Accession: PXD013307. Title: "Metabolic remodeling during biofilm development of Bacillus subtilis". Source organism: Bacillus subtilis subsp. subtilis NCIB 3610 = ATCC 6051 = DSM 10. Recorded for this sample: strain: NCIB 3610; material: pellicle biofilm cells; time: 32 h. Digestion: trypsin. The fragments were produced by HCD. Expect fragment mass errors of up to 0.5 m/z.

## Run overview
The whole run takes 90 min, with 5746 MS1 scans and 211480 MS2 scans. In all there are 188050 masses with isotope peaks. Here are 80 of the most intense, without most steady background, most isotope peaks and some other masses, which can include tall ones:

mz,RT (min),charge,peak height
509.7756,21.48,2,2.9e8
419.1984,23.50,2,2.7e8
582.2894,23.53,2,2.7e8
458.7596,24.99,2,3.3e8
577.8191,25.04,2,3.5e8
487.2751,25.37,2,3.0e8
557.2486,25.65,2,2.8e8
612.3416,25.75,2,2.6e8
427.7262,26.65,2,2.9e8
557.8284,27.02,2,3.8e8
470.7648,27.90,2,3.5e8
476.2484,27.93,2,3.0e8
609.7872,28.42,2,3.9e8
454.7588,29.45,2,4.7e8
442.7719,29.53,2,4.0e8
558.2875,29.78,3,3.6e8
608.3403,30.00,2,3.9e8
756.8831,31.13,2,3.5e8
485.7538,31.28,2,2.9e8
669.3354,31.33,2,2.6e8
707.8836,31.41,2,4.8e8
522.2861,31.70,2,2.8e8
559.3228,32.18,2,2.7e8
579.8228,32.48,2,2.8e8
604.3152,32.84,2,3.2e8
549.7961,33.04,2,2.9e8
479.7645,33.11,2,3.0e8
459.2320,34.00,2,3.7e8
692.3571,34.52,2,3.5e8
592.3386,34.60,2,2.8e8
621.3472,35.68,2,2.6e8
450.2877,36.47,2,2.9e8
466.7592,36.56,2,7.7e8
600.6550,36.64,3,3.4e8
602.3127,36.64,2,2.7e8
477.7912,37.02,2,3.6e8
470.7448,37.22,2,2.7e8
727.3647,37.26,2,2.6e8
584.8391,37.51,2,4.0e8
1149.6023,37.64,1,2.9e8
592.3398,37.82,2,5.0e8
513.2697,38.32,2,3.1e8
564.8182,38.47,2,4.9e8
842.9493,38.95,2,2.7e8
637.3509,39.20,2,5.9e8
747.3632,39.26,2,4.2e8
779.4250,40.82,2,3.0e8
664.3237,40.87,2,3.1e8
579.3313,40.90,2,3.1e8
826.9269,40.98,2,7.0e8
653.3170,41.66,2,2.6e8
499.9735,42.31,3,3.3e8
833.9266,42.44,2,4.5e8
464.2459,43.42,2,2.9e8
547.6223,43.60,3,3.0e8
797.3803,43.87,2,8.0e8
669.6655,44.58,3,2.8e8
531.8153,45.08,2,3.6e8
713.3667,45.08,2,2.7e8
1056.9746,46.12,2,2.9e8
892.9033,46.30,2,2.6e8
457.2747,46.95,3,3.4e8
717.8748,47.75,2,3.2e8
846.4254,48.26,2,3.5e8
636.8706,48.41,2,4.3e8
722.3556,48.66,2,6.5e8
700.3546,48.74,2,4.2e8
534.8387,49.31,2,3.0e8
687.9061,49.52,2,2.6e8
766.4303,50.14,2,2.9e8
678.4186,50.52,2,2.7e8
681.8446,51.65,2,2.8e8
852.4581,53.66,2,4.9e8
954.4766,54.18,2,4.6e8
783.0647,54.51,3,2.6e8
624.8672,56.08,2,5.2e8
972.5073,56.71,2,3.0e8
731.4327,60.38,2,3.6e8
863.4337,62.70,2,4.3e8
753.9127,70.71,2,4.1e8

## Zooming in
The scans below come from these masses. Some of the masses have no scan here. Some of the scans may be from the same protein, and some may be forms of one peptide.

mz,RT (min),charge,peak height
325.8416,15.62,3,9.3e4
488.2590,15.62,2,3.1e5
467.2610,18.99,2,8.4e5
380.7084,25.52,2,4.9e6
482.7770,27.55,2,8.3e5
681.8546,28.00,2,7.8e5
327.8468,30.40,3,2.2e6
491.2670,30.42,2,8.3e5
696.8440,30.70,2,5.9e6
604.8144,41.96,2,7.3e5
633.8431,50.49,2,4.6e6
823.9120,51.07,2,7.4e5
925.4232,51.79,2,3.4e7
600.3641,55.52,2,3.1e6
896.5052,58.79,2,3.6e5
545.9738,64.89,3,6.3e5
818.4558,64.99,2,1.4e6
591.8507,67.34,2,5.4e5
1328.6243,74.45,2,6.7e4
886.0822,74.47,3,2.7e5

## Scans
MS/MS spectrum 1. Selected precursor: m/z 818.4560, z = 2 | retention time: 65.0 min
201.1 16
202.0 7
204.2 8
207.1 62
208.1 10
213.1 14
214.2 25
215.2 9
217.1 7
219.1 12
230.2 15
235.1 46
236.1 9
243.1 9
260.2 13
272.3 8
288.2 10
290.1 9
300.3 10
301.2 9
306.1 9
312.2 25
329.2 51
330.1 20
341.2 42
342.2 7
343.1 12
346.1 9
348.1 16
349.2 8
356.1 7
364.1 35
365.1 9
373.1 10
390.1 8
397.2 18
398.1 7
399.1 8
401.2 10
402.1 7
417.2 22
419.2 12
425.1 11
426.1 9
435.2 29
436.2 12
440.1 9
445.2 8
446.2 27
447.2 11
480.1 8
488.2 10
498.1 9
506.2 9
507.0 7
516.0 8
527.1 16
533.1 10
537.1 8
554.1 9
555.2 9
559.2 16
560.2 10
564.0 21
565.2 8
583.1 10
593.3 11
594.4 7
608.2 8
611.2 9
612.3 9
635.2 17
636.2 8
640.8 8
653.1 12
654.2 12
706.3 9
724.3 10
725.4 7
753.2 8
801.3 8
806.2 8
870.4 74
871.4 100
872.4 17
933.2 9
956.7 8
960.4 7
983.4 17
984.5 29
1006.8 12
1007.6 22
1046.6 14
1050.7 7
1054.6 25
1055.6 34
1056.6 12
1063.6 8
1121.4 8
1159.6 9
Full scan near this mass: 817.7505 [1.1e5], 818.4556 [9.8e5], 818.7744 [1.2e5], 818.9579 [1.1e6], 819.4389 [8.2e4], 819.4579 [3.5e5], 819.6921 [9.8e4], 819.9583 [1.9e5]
Explained peaks: 260.2 (y2 +IK) | 446.2 (y4 +GE) | 559.2 (y5 +I) | 870.4 (y8 +PTI) | 983.4 (y9 +I) | 1054.6 (y10 +A) | 235.1 (b2 +SF) | 364.1 (b3 +E) | 435.2 (b4 +A) | 653.1 (b6 +FA) | 243.1 (y2-NH3) | 217.1 (b2-H2O) | 346.1 (b3-H2O) | 417.2 (b4-H2O) | 635.2 (b6-H2O) | 207.1 (a2) | 365.1 (b3 isotope) | 447.2 (y4 isotope)
Proposed peptides: {"SFEAFAIPTIIGEIK": 0.99}

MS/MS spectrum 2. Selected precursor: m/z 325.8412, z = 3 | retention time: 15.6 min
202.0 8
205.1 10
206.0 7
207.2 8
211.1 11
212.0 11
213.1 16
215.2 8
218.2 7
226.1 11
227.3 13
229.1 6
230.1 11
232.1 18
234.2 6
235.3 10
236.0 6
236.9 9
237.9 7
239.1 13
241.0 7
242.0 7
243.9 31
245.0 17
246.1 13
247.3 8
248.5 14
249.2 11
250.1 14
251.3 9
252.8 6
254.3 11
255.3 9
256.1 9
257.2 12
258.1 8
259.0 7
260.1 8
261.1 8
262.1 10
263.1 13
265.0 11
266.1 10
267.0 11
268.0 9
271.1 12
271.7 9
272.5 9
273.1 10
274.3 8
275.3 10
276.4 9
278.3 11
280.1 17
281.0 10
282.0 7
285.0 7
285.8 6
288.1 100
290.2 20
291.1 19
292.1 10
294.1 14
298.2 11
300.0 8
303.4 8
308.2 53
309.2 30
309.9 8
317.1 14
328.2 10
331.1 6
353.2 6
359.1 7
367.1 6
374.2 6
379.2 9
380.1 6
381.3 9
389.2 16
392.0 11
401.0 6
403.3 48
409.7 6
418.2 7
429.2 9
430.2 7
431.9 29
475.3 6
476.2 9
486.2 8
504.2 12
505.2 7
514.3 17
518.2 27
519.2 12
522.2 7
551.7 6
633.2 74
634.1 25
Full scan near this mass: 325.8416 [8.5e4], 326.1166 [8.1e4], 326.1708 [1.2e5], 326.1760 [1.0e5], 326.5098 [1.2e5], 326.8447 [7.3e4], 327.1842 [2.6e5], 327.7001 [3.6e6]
Explained peaks: 290.2 (y2 +DR) | 389.2 (y3 +V) | 518.2 (y4 +E) | 633.2 (y5 +D) | 317.1 (y5(2+)) | 381.3 (y6(2+) +K) | 431.9 (y7(2+) +T) | 288.1 (y7(3+)) | 215.2 (b2 +LT) | 294.1 (b5(2+) +KDE) | 308.2 (y5-H2O(2+)) | 519.2 (y4 isotope) | 634.1 (y5 isotope)
Proposed peptides: {"LTKDEVDR": 0.85, "none of these": 0.15}

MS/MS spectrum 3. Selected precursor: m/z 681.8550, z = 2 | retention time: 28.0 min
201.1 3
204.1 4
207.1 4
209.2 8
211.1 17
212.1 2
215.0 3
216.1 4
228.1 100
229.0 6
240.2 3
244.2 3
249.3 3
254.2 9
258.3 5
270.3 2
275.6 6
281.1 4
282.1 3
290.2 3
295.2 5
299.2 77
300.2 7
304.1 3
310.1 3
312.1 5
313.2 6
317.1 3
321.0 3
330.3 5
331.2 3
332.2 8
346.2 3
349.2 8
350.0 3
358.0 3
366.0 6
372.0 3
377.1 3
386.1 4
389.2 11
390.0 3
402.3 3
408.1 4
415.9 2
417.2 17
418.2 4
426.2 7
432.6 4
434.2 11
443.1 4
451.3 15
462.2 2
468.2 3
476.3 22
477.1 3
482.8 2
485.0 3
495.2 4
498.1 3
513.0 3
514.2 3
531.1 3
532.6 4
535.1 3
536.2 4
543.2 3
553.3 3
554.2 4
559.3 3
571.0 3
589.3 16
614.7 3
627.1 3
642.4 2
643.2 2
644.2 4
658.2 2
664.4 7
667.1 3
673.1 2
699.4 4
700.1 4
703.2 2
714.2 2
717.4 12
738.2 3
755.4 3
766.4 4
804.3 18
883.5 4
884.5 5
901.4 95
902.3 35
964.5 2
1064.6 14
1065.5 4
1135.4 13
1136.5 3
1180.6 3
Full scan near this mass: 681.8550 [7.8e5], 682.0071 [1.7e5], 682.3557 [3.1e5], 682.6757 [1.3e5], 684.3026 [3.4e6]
Explained peaks: 332.2 (y3 +GQK) | 389.2 (y4 +G) | 476.3 (y5 +S) | 589.3 (y6 +L) | 717.4 (y7 +Q) | 804.3 (y8 +S) | 901.4 (y9 +P) | 451.3 (y9(2+)) | 1064.6 (y10 +Y) | 1135.4 (y11 +A) | 228.1 (b2 +LN) | 299.2 (b3 +A) | 462.2 (b4 +Y) | 559.3 (b5 +P) | 699.4 (y7-H2O) | 883.5 (y9-H2O) | 884.5 (y9-NH3) | 211.1 (b2-NH3) | 281.1 (b3-H2O) | 434.2 (a4) | 390.0 (y4 isotope) | 477.1 (y5 isotope) | 902.3 (y9 isotope) | 1065.5 (y10 isotope) | 1136.5 (y11 isotope)
Proposed peptides: {"LNAYPSQLSGGQK": 0.99}

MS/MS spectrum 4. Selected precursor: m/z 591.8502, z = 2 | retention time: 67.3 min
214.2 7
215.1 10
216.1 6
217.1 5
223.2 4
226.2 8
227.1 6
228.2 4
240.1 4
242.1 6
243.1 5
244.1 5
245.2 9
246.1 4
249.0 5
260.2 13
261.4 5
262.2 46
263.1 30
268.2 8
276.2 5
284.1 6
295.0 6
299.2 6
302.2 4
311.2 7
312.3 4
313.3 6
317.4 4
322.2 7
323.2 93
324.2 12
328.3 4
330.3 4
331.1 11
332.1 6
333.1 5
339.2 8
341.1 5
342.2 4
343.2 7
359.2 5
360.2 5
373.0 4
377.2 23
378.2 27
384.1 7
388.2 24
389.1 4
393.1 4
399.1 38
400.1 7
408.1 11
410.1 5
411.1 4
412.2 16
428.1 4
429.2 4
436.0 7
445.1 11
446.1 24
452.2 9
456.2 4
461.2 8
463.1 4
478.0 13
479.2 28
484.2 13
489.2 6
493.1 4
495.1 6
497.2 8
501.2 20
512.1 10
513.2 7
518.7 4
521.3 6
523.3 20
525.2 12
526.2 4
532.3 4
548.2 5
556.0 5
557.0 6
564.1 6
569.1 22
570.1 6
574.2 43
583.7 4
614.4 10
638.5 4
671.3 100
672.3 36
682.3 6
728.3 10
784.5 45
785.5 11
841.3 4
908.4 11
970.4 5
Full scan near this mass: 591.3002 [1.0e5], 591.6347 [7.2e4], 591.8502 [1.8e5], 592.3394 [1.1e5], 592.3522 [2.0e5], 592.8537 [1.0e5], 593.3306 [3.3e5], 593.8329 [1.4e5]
Explained peaks: 260.2 (y2 +IK) | 331.1 (y3 +A) | 388.2 (y4 +G) | 501.2 (y5 +L) | 614.4 (y6 +L) | 671.3 (y7 +G) | 784.5 (y8 +I) | 268.2 (b3 +[-17.0265]-QVG) | 399.1 (b4 +M) | 512.1 (b5 +I) | 569.1 (b6 +G) | 682.3 (b7 +L) | 242.1 (y2-H2O) | 495.1 (b5-NH3) | 240.1 (a3) | 484.2 (a5 or y5-NH3) | 389.1 (y4 isotope) | 400.1 (b4 isotope) | 570.1 (b6 isotope) | 672.3 (y7 isotope) | 785.5 (y8 isotope)
Proposed peptides: {"[-17.0265]-QVGMIGLLGAIK": 0.99}

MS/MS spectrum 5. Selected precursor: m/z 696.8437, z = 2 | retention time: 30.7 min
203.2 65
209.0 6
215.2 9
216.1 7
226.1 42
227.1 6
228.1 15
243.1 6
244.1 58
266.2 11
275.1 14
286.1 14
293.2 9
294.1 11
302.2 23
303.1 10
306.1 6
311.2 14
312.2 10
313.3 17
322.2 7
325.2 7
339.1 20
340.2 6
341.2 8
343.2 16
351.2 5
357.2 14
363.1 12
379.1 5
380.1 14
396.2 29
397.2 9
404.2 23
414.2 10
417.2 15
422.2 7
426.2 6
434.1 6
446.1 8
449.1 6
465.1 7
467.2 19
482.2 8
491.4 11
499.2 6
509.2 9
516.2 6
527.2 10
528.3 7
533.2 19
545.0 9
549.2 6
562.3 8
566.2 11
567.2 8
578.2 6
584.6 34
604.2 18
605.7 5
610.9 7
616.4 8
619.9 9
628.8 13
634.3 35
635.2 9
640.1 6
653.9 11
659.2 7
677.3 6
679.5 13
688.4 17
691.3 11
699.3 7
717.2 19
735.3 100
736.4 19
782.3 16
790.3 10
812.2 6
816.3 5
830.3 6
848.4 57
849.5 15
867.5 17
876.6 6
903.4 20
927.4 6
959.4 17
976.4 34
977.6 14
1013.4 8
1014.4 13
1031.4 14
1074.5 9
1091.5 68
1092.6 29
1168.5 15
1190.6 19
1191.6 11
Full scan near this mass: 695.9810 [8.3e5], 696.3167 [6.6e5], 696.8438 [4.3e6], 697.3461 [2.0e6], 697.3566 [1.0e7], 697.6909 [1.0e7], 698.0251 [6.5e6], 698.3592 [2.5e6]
Explained peaks: 303.1 (y2 +QR) | 404.2 (y3 +T) | 533.2 (y4 +E) | 634.3 (y5 +T) | 735.3 (y6 +T) | 848.4 (y7 +L) | 976.4 (y8 +Q) | 1091.5 (y9 +D) | 1190.6 (y10 +V) | 203.2 (b2 +MA) | 302.2 (b3 +V) | 417.2 (b4 +D) | 286.1 (y2-NH3) | 516.2 (y4-NH3) | 830.3 (y7-H2O) | 959.4 (y8-NH3) | 1074.5 (y9-NH3) | 527.2 (b5-H2O) | 635.2 (y5 isotope) | 736.4 (y6 isotope) | 849.5 (y7 isotope) | 977.6 (y8 isotope) | 1092.6 (y9 isotope) | 1191.6 (y10 isotope)
Proposed peptides: {"MAVDQLTTETQR": 0.99}

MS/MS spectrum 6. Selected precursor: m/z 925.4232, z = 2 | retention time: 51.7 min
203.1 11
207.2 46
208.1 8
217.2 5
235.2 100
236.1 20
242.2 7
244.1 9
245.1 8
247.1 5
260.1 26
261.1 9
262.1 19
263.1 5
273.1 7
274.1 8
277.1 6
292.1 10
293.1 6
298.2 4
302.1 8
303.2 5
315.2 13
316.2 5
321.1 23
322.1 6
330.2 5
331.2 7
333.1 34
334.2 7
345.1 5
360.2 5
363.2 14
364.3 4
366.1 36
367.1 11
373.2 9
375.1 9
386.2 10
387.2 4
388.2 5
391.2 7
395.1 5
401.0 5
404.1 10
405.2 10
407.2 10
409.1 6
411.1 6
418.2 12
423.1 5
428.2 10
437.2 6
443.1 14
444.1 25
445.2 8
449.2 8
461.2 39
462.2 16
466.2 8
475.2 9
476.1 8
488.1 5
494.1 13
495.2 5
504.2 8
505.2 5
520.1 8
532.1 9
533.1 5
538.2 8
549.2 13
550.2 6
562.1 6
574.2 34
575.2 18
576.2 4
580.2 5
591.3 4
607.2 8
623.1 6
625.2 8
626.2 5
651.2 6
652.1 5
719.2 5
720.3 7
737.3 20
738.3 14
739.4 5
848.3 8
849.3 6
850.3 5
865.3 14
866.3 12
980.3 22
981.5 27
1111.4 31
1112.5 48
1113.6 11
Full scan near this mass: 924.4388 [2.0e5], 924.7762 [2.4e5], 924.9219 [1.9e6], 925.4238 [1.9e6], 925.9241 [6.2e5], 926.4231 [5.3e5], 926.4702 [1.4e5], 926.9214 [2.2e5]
Explained peaks: none made
Proposed peptides: unassigned

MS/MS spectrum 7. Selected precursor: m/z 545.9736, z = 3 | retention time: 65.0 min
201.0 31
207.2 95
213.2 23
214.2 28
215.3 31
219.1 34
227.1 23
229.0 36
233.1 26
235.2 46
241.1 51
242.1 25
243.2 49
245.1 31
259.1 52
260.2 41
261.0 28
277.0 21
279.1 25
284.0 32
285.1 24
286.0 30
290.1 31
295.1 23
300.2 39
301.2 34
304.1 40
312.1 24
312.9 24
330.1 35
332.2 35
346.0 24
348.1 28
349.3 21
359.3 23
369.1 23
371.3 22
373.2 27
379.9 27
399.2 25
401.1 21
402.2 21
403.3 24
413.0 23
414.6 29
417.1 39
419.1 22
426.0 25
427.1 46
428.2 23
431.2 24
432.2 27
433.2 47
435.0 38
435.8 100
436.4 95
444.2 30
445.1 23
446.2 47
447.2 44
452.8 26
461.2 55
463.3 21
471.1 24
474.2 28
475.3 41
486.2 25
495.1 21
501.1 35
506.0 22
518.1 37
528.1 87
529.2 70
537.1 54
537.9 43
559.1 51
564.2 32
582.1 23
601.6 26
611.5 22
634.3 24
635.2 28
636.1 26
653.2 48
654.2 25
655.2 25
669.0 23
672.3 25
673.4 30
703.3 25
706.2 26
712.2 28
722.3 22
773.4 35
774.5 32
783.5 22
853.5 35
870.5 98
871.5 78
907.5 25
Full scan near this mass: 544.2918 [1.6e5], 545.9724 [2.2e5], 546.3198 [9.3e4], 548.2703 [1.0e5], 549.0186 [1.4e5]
The same neutral mass as scan 1, at another charge and at about the same time. Recurring here: scan 1's b6, y4, y5 and y8.
Explained peaks: 446.2 (y4) | 559.1 (y5 +I) | 672.3 (y6 +I) | 773.4 (y7 +T) | 870.5 (y8 +P) | 435.8 (y8(2+)) | 601.6 (y11(2+) +FAI) | 653.2 (b6) | 432.2 (b8(2+) +IP) | 635.2 (b6-H2O) | 654.2 (b6 isotope)
Proposed peptides: {"SFEAFAIPTIIGEIK": 0.99}

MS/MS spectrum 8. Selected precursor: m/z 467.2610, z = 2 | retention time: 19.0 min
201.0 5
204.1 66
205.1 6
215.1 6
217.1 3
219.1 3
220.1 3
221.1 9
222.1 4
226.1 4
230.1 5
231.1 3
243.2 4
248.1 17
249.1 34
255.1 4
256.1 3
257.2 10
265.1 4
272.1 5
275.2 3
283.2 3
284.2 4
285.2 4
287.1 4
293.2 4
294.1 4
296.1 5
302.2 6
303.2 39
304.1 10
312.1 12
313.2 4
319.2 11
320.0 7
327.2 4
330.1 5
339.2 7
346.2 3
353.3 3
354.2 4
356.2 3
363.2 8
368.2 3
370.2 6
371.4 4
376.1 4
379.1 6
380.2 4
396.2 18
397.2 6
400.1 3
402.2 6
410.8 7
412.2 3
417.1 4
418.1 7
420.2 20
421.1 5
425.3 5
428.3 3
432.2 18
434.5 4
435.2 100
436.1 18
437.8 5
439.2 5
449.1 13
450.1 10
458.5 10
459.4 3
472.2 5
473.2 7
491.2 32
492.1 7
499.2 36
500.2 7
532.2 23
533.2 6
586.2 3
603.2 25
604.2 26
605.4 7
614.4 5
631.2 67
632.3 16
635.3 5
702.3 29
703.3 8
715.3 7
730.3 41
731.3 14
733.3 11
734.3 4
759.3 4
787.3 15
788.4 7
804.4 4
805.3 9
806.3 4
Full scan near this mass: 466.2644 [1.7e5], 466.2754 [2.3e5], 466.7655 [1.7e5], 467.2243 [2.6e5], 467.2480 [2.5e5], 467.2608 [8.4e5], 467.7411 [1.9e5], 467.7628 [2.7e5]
Explained peaks: 204.1 (y2 +GK) | 303.2 (y3 +V) | 402.2 (y4 +V) | 499.2 (y5 +P) | 435.2 (b3 +RYD) | 532.2 (b4 +P) | 631.2 (b5 +V) | 730.3 (b6 +V) | 787.3 (b7 +G) | 285.2 (y3-H2O) | 302.2 (b2-H2O) | 417.1 (b3-H2O) | 418.1 (b3-NH3) | 458.5 (p-H2O(2+)) | 436.1 (b3 isotope) | 500.2 (y5 isotope) | 533.2 (b4 isotope) | 632.3 (b5 isotope) | 731.3 (b6 isotope) | 788.4 (b7 isotope)
Proposed peptides: {"RYDPVVGK": 0.99}

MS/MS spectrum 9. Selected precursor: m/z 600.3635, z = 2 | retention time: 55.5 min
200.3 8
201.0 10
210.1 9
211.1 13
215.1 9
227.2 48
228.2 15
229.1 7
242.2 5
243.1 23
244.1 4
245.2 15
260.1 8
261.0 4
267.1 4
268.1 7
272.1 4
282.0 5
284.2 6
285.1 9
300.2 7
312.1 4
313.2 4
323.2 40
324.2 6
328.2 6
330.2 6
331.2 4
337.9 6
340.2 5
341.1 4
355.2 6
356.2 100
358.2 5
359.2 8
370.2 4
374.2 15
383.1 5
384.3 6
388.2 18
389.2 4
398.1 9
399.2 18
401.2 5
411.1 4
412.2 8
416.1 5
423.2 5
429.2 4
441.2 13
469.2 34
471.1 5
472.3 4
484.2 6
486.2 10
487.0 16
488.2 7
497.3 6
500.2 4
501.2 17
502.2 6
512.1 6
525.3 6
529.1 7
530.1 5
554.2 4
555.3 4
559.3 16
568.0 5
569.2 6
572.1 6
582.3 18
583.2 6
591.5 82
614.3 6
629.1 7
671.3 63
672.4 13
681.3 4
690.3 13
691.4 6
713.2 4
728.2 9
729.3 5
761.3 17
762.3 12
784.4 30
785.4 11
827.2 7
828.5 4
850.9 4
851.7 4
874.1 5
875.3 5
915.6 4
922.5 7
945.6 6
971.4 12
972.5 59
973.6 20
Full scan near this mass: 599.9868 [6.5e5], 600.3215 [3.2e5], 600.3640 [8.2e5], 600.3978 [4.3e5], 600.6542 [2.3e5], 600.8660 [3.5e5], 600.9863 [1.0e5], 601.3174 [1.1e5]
Compared with scan 4, this peptide measures about 17.03 Da heavier. Recurring here: scan 4's y2, y3, y4, y6, y7 and y8. Moved by the same mass: scan 4's b3 to 285.1, b4 to 416.1, b5 to 529.1.
Explained peaks: 260.1 (y2 +IK) | 331.2 (y3 +A) | 388.2 (y4 +G) | 614.3 (y6 +LL) | 671.3 (y7 +G) | 784.4 (y8 +I) | 972.5 (y10 +GM) | 285.1 (b3 +QVG) | 416.1 (b4 +M) | 529.1 (b5 +I) | 243.1 (y2-NH3) | 370.2 (y4-H2O) | 484.2 (y5-NH3) | 210.1 (b2-H2O) | 211.1 (b2-NH3) | 267.1 (b3-H2O) | 268.1 (b3-NH3) | 398.1 (b4-H2O) | 399.2 (b4-NH3) | 512.1 (b5-NH3) | 569.2 (b6-NH3) | 681.3 (b7-H2O) | 922.5 (b10-H2O) | 501.2 (y5 or a5) | 591.5 (p-H2O(2+)) | 389.2 (y4 isotope) | 672.4 (y7 isotope) | 785.4 (y8 isotope) | 973.6 (y10 isotope)
Proposed peptides: {"QVGMIGLLGAIK": 0.99}

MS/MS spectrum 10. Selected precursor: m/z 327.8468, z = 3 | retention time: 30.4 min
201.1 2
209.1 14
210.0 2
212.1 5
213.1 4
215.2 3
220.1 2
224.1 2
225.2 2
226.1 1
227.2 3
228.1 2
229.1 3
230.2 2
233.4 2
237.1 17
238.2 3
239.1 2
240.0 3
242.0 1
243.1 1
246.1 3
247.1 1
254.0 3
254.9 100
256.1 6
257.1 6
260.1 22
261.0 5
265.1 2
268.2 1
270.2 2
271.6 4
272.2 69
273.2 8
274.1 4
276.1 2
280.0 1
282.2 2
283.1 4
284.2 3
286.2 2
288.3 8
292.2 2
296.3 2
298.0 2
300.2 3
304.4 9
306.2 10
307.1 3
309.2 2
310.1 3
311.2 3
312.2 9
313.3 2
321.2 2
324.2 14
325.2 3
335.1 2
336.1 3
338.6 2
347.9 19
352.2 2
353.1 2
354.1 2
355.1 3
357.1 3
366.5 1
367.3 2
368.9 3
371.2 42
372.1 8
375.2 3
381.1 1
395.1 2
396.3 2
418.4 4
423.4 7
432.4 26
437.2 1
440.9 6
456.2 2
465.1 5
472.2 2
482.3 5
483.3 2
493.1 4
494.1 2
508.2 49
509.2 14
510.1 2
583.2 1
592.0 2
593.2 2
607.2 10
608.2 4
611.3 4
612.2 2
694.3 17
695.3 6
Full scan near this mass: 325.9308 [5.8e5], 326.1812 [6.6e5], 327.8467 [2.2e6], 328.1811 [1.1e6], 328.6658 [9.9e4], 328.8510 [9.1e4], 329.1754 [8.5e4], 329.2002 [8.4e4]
Explained peaks: 272.2 (y2 +PR) | 371.2 (y3 +V) | 508.2 (y4 +H) | 254.9 (y4(2+)) | 607.2 (y5 +V) | 304.4 (y5(2+)) | 694.3 (y6 +S) | 347.9 (y6(2+)) | 375.2 (b3 +TWS) | 611.3 (b5 +VH) | 306.2 (b5(2+)) | 260.1 (a2) | 288.3 (b2 or y7-H2O(3+)) | 372.1 (y3 isotope) | 509.2 (y4 isotope) | 608.2 (y5 isotope) | 612.2 (b5 isotope) | 695.3 (y6 isotope)
Proposed peptides: {"TWSVHVPR": 0.99}

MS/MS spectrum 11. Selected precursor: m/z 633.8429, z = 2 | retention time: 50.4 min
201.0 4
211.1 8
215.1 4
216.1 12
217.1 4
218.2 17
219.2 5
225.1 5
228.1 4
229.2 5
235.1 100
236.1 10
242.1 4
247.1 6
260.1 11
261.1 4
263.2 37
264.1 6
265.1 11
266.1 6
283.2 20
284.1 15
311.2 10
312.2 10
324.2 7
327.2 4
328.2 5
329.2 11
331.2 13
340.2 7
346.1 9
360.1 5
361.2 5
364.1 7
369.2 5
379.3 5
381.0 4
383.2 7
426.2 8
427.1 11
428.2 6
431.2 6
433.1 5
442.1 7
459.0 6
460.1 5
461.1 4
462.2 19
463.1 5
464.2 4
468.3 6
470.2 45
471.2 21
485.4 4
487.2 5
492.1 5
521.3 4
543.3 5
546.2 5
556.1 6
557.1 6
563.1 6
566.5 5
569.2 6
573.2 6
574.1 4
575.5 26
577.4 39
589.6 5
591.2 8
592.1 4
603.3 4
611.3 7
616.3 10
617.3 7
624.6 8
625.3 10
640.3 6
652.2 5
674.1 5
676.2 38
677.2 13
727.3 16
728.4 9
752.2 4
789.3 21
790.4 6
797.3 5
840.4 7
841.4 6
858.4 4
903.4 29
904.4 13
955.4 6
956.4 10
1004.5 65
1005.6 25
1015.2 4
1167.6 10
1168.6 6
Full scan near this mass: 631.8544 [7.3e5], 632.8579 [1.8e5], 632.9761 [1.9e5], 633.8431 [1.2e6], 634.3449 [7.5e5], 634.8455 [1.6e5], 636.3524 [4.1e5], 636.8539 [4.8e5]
Explained peaks: 218.2 (y2 +AK) | 331.2 (y3 +L) | 462.2 (y4 +M) | 577.4 (y5 +D) | 676.2 (y6 +V) | 789.3 (y7 +L) | 903.4 (y8 +N) | 1004.5 (y9 +T) | 1167.6 (y10 +Y) | 263.2 (b2 +VY) | 364.1 (b3 +T) | 591.2 (b5 +NL) | 201.0 (y2-NH3) | 575.5 (y10-H2O(2+)) | 346.1 (b3-H2O) | 573.2 (b5-H2O) | 235.1 (a2) | 463.1 (y4 isotope) | 677.2 (y6 isotope) | 790.4 (y7 isotope) | 904.4 (y8 isotope) | 1005.6 (y9 isotope) | 1168.6 (y10 isotope)
Proposed peptides: {"VYTNLVDMLAK": 0.99}

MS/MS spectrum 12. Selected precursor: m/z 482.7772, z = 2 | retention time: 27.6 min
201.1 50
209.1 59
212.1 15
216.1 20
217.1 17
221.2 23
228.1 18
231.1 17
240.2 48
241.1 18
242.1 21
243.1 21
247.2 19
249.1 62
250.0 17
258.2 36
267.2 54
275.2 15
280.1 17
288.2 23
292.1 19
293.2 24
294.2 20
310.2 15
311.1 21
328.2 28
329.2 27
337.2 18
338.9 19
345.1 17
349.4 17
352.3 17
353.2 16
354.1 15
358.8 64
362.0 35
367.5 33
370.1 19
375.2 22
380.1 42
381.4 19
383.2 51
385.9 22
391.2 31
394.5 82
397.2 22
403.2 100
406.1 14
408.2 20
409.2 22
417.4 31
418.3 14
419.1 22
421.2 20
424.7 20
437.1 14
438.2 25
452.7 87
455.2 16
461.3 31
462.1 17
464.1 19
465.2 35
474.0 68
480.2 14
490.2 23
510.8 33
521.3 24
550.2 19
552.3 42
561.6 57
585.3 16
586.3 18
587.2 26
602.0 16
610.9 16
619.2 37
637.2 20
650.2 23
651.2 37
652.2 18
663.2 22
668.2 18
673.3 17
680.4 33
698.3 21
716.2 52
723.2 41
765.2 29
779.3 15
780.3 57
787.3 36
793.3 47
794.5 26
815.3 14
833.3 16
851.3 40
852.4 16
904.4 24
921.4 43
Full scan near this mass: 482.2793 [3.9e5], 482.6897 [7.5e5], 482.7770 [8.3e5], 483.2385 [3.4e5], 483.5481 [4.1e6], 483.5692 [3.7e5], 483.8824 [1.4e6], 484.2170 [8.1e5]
Explained peaks: 231.1 (y2 +VI) | 328.2 (y3 +P) | 585.3 (y5 +KE) | 698.3 (y6 +I) | 267.2 (b2 +EH) | 380.1 (b3 +I) | 637.2 (b5 +KE) | 833.3 (b7 +PV) | 249.1 (b2-H2O) | 490.2 (b4-H2O) | 352.3 (a3) | 474.0 (p-H2O(2+))
Proposed peptides: {"EHIKEPVI": 0.95}

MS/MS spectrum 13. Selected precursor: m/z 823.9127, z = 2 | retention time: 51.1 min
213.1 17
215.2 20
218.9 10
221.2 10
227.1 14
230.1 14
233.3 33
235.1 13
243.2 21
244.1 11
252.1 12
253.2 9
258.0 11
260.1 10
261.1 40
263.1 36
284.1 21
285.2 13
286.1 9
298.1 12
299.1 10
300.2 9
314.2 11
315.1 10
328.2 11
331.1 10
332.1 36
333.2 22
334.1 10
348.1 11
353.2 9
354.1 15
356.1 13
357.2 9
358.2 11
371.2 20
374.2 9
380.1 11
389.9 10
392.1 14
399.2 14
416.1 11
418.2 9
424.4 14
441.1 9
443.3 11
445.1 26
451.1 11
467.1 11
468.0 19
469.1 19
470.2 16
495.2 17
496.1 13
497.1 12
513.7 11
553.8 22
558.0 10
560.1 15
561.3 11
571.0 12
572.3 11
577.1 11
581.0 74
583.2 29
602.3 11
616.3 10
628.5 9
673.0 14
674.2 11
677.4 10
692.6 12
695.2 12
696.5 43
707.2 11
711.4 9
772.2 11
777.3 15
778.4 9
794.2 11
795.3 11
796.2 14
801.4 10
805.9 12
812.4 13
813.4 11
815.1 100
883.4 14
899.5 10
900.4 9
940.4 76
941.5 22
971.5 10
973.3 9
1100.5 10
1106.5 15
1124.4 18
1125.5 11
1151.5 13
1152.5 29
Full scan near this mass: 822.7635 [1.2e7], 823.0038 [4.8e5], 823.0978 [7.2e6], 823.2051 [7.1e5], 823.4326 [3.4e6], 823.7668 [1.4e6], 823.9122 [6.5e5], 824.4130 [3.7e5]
Explained peaks: 263.1 (y2 +LM) | 392.1 (y3 +E) | 707.2 (y6 +PSM) | 399.2 (b3 +LRE) | 583.2 (b5 +AL) | 696.5 (b6 +I) | 940.4 (b8 +ED) | 1124.4 (b10 +PS) | 252.1 (b2-H2O) | 1106.5 (b10-H2O) | 371.2 (a3) | 815.1 (p-H2O(2+)) | 941.5 (b8 isotope) | 1125.5 (b10 isotope)
Proposed peptides: {"LREALIEDPSMELM": 0.99}

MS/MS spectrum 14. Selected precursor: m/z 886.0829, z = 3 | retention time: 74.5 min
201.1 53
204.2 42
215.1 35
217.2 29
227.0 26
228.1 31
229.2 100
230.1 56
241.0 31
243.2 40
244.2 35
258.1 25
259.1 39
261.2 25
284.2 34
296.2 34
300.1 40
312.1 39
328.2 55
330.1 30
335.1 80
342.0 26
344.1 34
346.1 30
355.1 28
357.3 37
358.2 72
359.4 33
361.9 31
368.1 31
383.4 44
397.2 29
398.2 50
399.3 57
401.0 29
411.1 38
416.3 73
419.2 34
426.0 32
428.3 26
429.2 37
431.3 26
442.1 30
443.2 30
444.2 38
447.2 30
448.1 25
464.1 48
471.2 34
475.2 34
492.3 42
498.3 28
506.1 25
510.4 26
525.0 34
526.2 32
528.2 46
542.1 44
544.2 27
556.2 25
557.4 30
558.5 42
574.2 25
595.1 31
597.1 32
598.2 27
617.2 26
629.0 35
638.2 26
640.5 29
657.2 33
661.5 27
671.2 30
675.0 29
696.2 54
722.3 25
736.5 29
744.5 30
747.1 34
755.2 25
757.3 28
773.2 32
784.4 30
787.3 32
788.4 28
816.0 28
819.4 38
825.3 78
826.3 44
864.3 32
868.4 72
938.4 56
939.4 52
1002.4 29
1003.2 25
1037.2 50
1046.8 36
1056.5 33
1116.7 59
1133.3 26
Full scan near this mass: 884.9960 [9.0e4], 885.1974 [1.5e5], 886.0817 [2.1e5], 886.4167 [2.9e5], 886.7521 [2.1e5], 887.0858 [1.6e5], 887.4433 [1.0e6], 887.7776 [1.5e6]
Explained peaks: 204.2 (y2 +GK) | 335.1 (y3 +M) | 464.1 (y4 +E) | 595.1 (y5 +M) | 696.2 (y6 +T) | 825.3 (y7 +E) | 938.4 (y8 +L) | 229.2 (b2 +VE) | 358.2 (b3 +E) | 471.2 (b4 +I) | 542.1 (b5 +A) | 671.2 (b6 +E) | 617.2 (b11(2+)) | 201.1 (a2) | 330.1 (a3) | 826.3 (y7 isotope)
Proposed peptides: {"VEEIAEFLDVSEEEVLETMEMGK": 0.99}

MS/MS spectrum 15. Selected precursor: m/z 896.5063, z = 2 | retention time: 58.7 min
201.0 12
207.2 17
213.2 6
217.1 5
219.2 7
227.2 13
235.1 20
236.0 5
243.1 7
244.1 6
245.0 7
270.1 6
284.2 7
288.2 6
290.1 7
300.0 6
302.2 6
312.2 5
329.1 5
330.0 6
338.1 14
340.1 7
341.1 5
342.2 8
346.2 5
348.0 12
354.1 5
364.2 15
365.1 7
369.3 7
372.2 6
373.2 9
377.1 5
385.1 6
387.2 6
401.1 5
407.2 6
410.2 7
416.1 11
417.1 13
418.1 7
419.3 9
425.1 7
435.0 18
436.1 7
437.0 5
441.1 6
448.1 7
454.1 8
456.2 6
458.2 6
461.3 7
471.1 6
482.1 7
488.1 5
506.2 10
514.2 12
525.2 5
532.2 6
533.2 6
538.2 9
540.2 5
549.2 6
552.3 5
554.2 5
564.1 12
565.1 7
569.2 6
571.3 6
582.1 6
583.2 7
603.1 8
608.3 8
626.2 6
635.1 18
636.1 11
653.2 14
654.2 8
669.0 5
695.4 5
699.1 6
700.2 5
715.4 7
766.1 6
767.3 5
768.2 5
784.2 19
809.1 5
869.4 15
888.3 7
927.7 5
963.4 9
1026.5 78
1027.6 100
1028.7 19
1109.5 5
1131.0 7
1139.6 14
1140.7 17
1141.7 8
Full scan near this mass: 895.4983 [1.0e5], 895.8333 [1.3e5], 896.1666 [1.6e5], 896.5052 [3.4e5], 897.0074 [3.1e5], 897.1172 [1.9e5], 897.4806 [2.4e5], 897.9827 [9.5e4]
Relative to scan 7, this peptide measures about 156.10 Da heavier. Recurring here: scan 7's b6. Moved by the same mass: scan 7's y5 to 715.4 (y6 here), y8 to 1026.5 (y9 here).
Explained peaks: 416.1 (y3 +IKR) | 715.4 (y6 +IGE) | 1026.5 (y9 +PTI) | 1139.6 (y10 +I) | 235.1 (b2 +SF) | 364.2 (b3 +E) | 435.0 (b4 +A) | 582.1 (b5 +F) | 653.2 (b6 +A) | 766.1 (b7 +I) | 217.1 (b2-H2O) | 417.1 (b4-H2O) | 564.1 (b5-H2O) | 635.1 (b6-H2O) | 207.2 (a2) | 554.2 (a5) | 436.1 (b4 isotope)
Proposed peptides: {"SFEAFAIPTIIGEIKR": 0.99}

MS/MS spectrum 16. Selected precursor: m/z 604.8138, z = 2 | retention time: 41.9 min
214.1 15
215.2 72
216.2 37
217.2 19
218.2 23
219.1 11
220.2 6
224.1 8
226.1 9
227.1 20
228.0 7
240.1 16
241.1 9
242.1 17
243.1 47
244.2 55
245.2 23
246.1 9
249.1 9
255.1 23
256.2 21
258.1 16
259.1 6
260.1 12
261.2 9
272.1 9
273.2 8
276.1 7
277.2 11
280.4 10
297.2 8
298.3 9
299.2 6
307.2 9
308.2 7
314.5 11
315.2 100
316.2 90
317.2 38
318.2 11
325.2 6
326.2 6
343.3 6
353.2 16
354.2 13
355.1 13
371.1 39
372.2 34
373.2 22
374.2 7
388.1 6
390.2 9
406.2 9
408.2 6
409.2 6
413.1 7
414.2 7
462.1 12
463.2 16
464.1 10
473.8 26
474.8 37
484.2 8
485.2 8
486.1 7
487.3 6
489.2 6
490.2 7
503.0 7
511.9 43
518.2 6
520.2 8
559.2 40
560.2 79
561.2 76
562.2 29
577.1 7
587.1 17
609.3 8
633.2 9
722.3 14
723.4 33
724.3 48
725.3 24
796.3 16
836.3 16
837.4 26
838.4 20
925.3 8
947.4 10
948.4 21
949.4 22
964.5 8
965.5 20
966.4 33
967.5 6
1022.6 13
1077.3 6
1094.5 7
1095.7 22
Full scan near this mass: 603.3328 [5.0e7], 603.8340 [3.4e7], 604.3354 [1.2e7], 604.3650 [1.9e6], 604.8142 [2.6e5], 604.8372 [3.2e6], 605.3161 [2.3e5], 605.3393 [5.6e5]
Explained peaks: 244.2 (y2 +PK) | 520.2 (y4 +FE) | 633.2 (y5 +L) | 796.3 (y6 +Y) | 925.3 (y7 +E) | 1022.6 (y8 +P) | 511.9 (y8(2+)) | 413.1 (b4) | 836.3 (b7 +YLF) | 965.5 (b8 +E) | 226.1 (y2-H2O) | 227.1 (y2-NH3) | 947.4 (b8-H2O)
Proposed peptides: {"VSPEYLFEPK": 0.90}

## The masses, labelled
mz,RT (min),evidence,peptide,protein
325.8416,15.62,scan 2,LTKDEVDR,sigB
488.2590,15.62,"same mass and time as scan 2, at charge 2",LTKDEVDR,sigB
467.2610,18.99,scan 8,RYDPVVGK,sigB
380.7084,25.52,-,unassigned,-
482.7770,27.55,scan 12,EHIKEPVI,tcyN
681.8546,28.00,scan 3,LNAYPSQLSGGQK,tcyN
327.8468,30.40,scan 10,TWSVHVPR,sigB
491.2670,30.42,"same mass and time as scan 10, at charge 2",TWSVHVPR,sigB
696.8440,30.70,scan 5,MAVDQLTTETQR,sigB
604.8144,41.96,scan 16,VSPEYLFEPK,tcyN
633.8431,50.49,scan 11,VYTNLVDMLAK,sigB
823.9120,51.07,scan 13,LREALIEDPSMELM,sigB
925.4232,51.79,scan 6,unassigned,-
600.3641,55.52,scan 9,QVGMIGLLGAIK,sigB
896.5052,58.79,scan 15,SFEAFAIPTIIGEIKR,sigB
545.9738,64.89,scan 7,SFEAFAIPTIIGEIK,sigB
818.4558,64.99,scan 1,SFEAFAIPTIIGEIK,sigB
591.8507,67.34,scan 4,[-17.0265]-QVGMIGLLGAIK,sigB
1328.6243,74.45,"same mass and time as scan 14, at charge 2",VEEIAEFLDVSEEEVLETMEMGK,sigB
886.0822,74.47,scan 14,VEEIAEFLDVSEEEVLETMEMGK,sigB

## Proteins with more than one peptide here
- Scans 1, 2, 4, 5, 7, 8, 9, 10, 11, 13, 14 and 15: 10 peptides of RNA polymerase sigma-B factor (sigB, P06574). These scans cover residues 10-17, 37-47, 61-96, 102-109, 120-131, 135-157 and 249-262 of its 262 residues.
- Scans 3, 12 and 16: 3 peptides of L-cystine import ATP-binding protein TcyN (tcyN, O34900). These scans cover residues 133-145 and 242-259 of its 259 residues.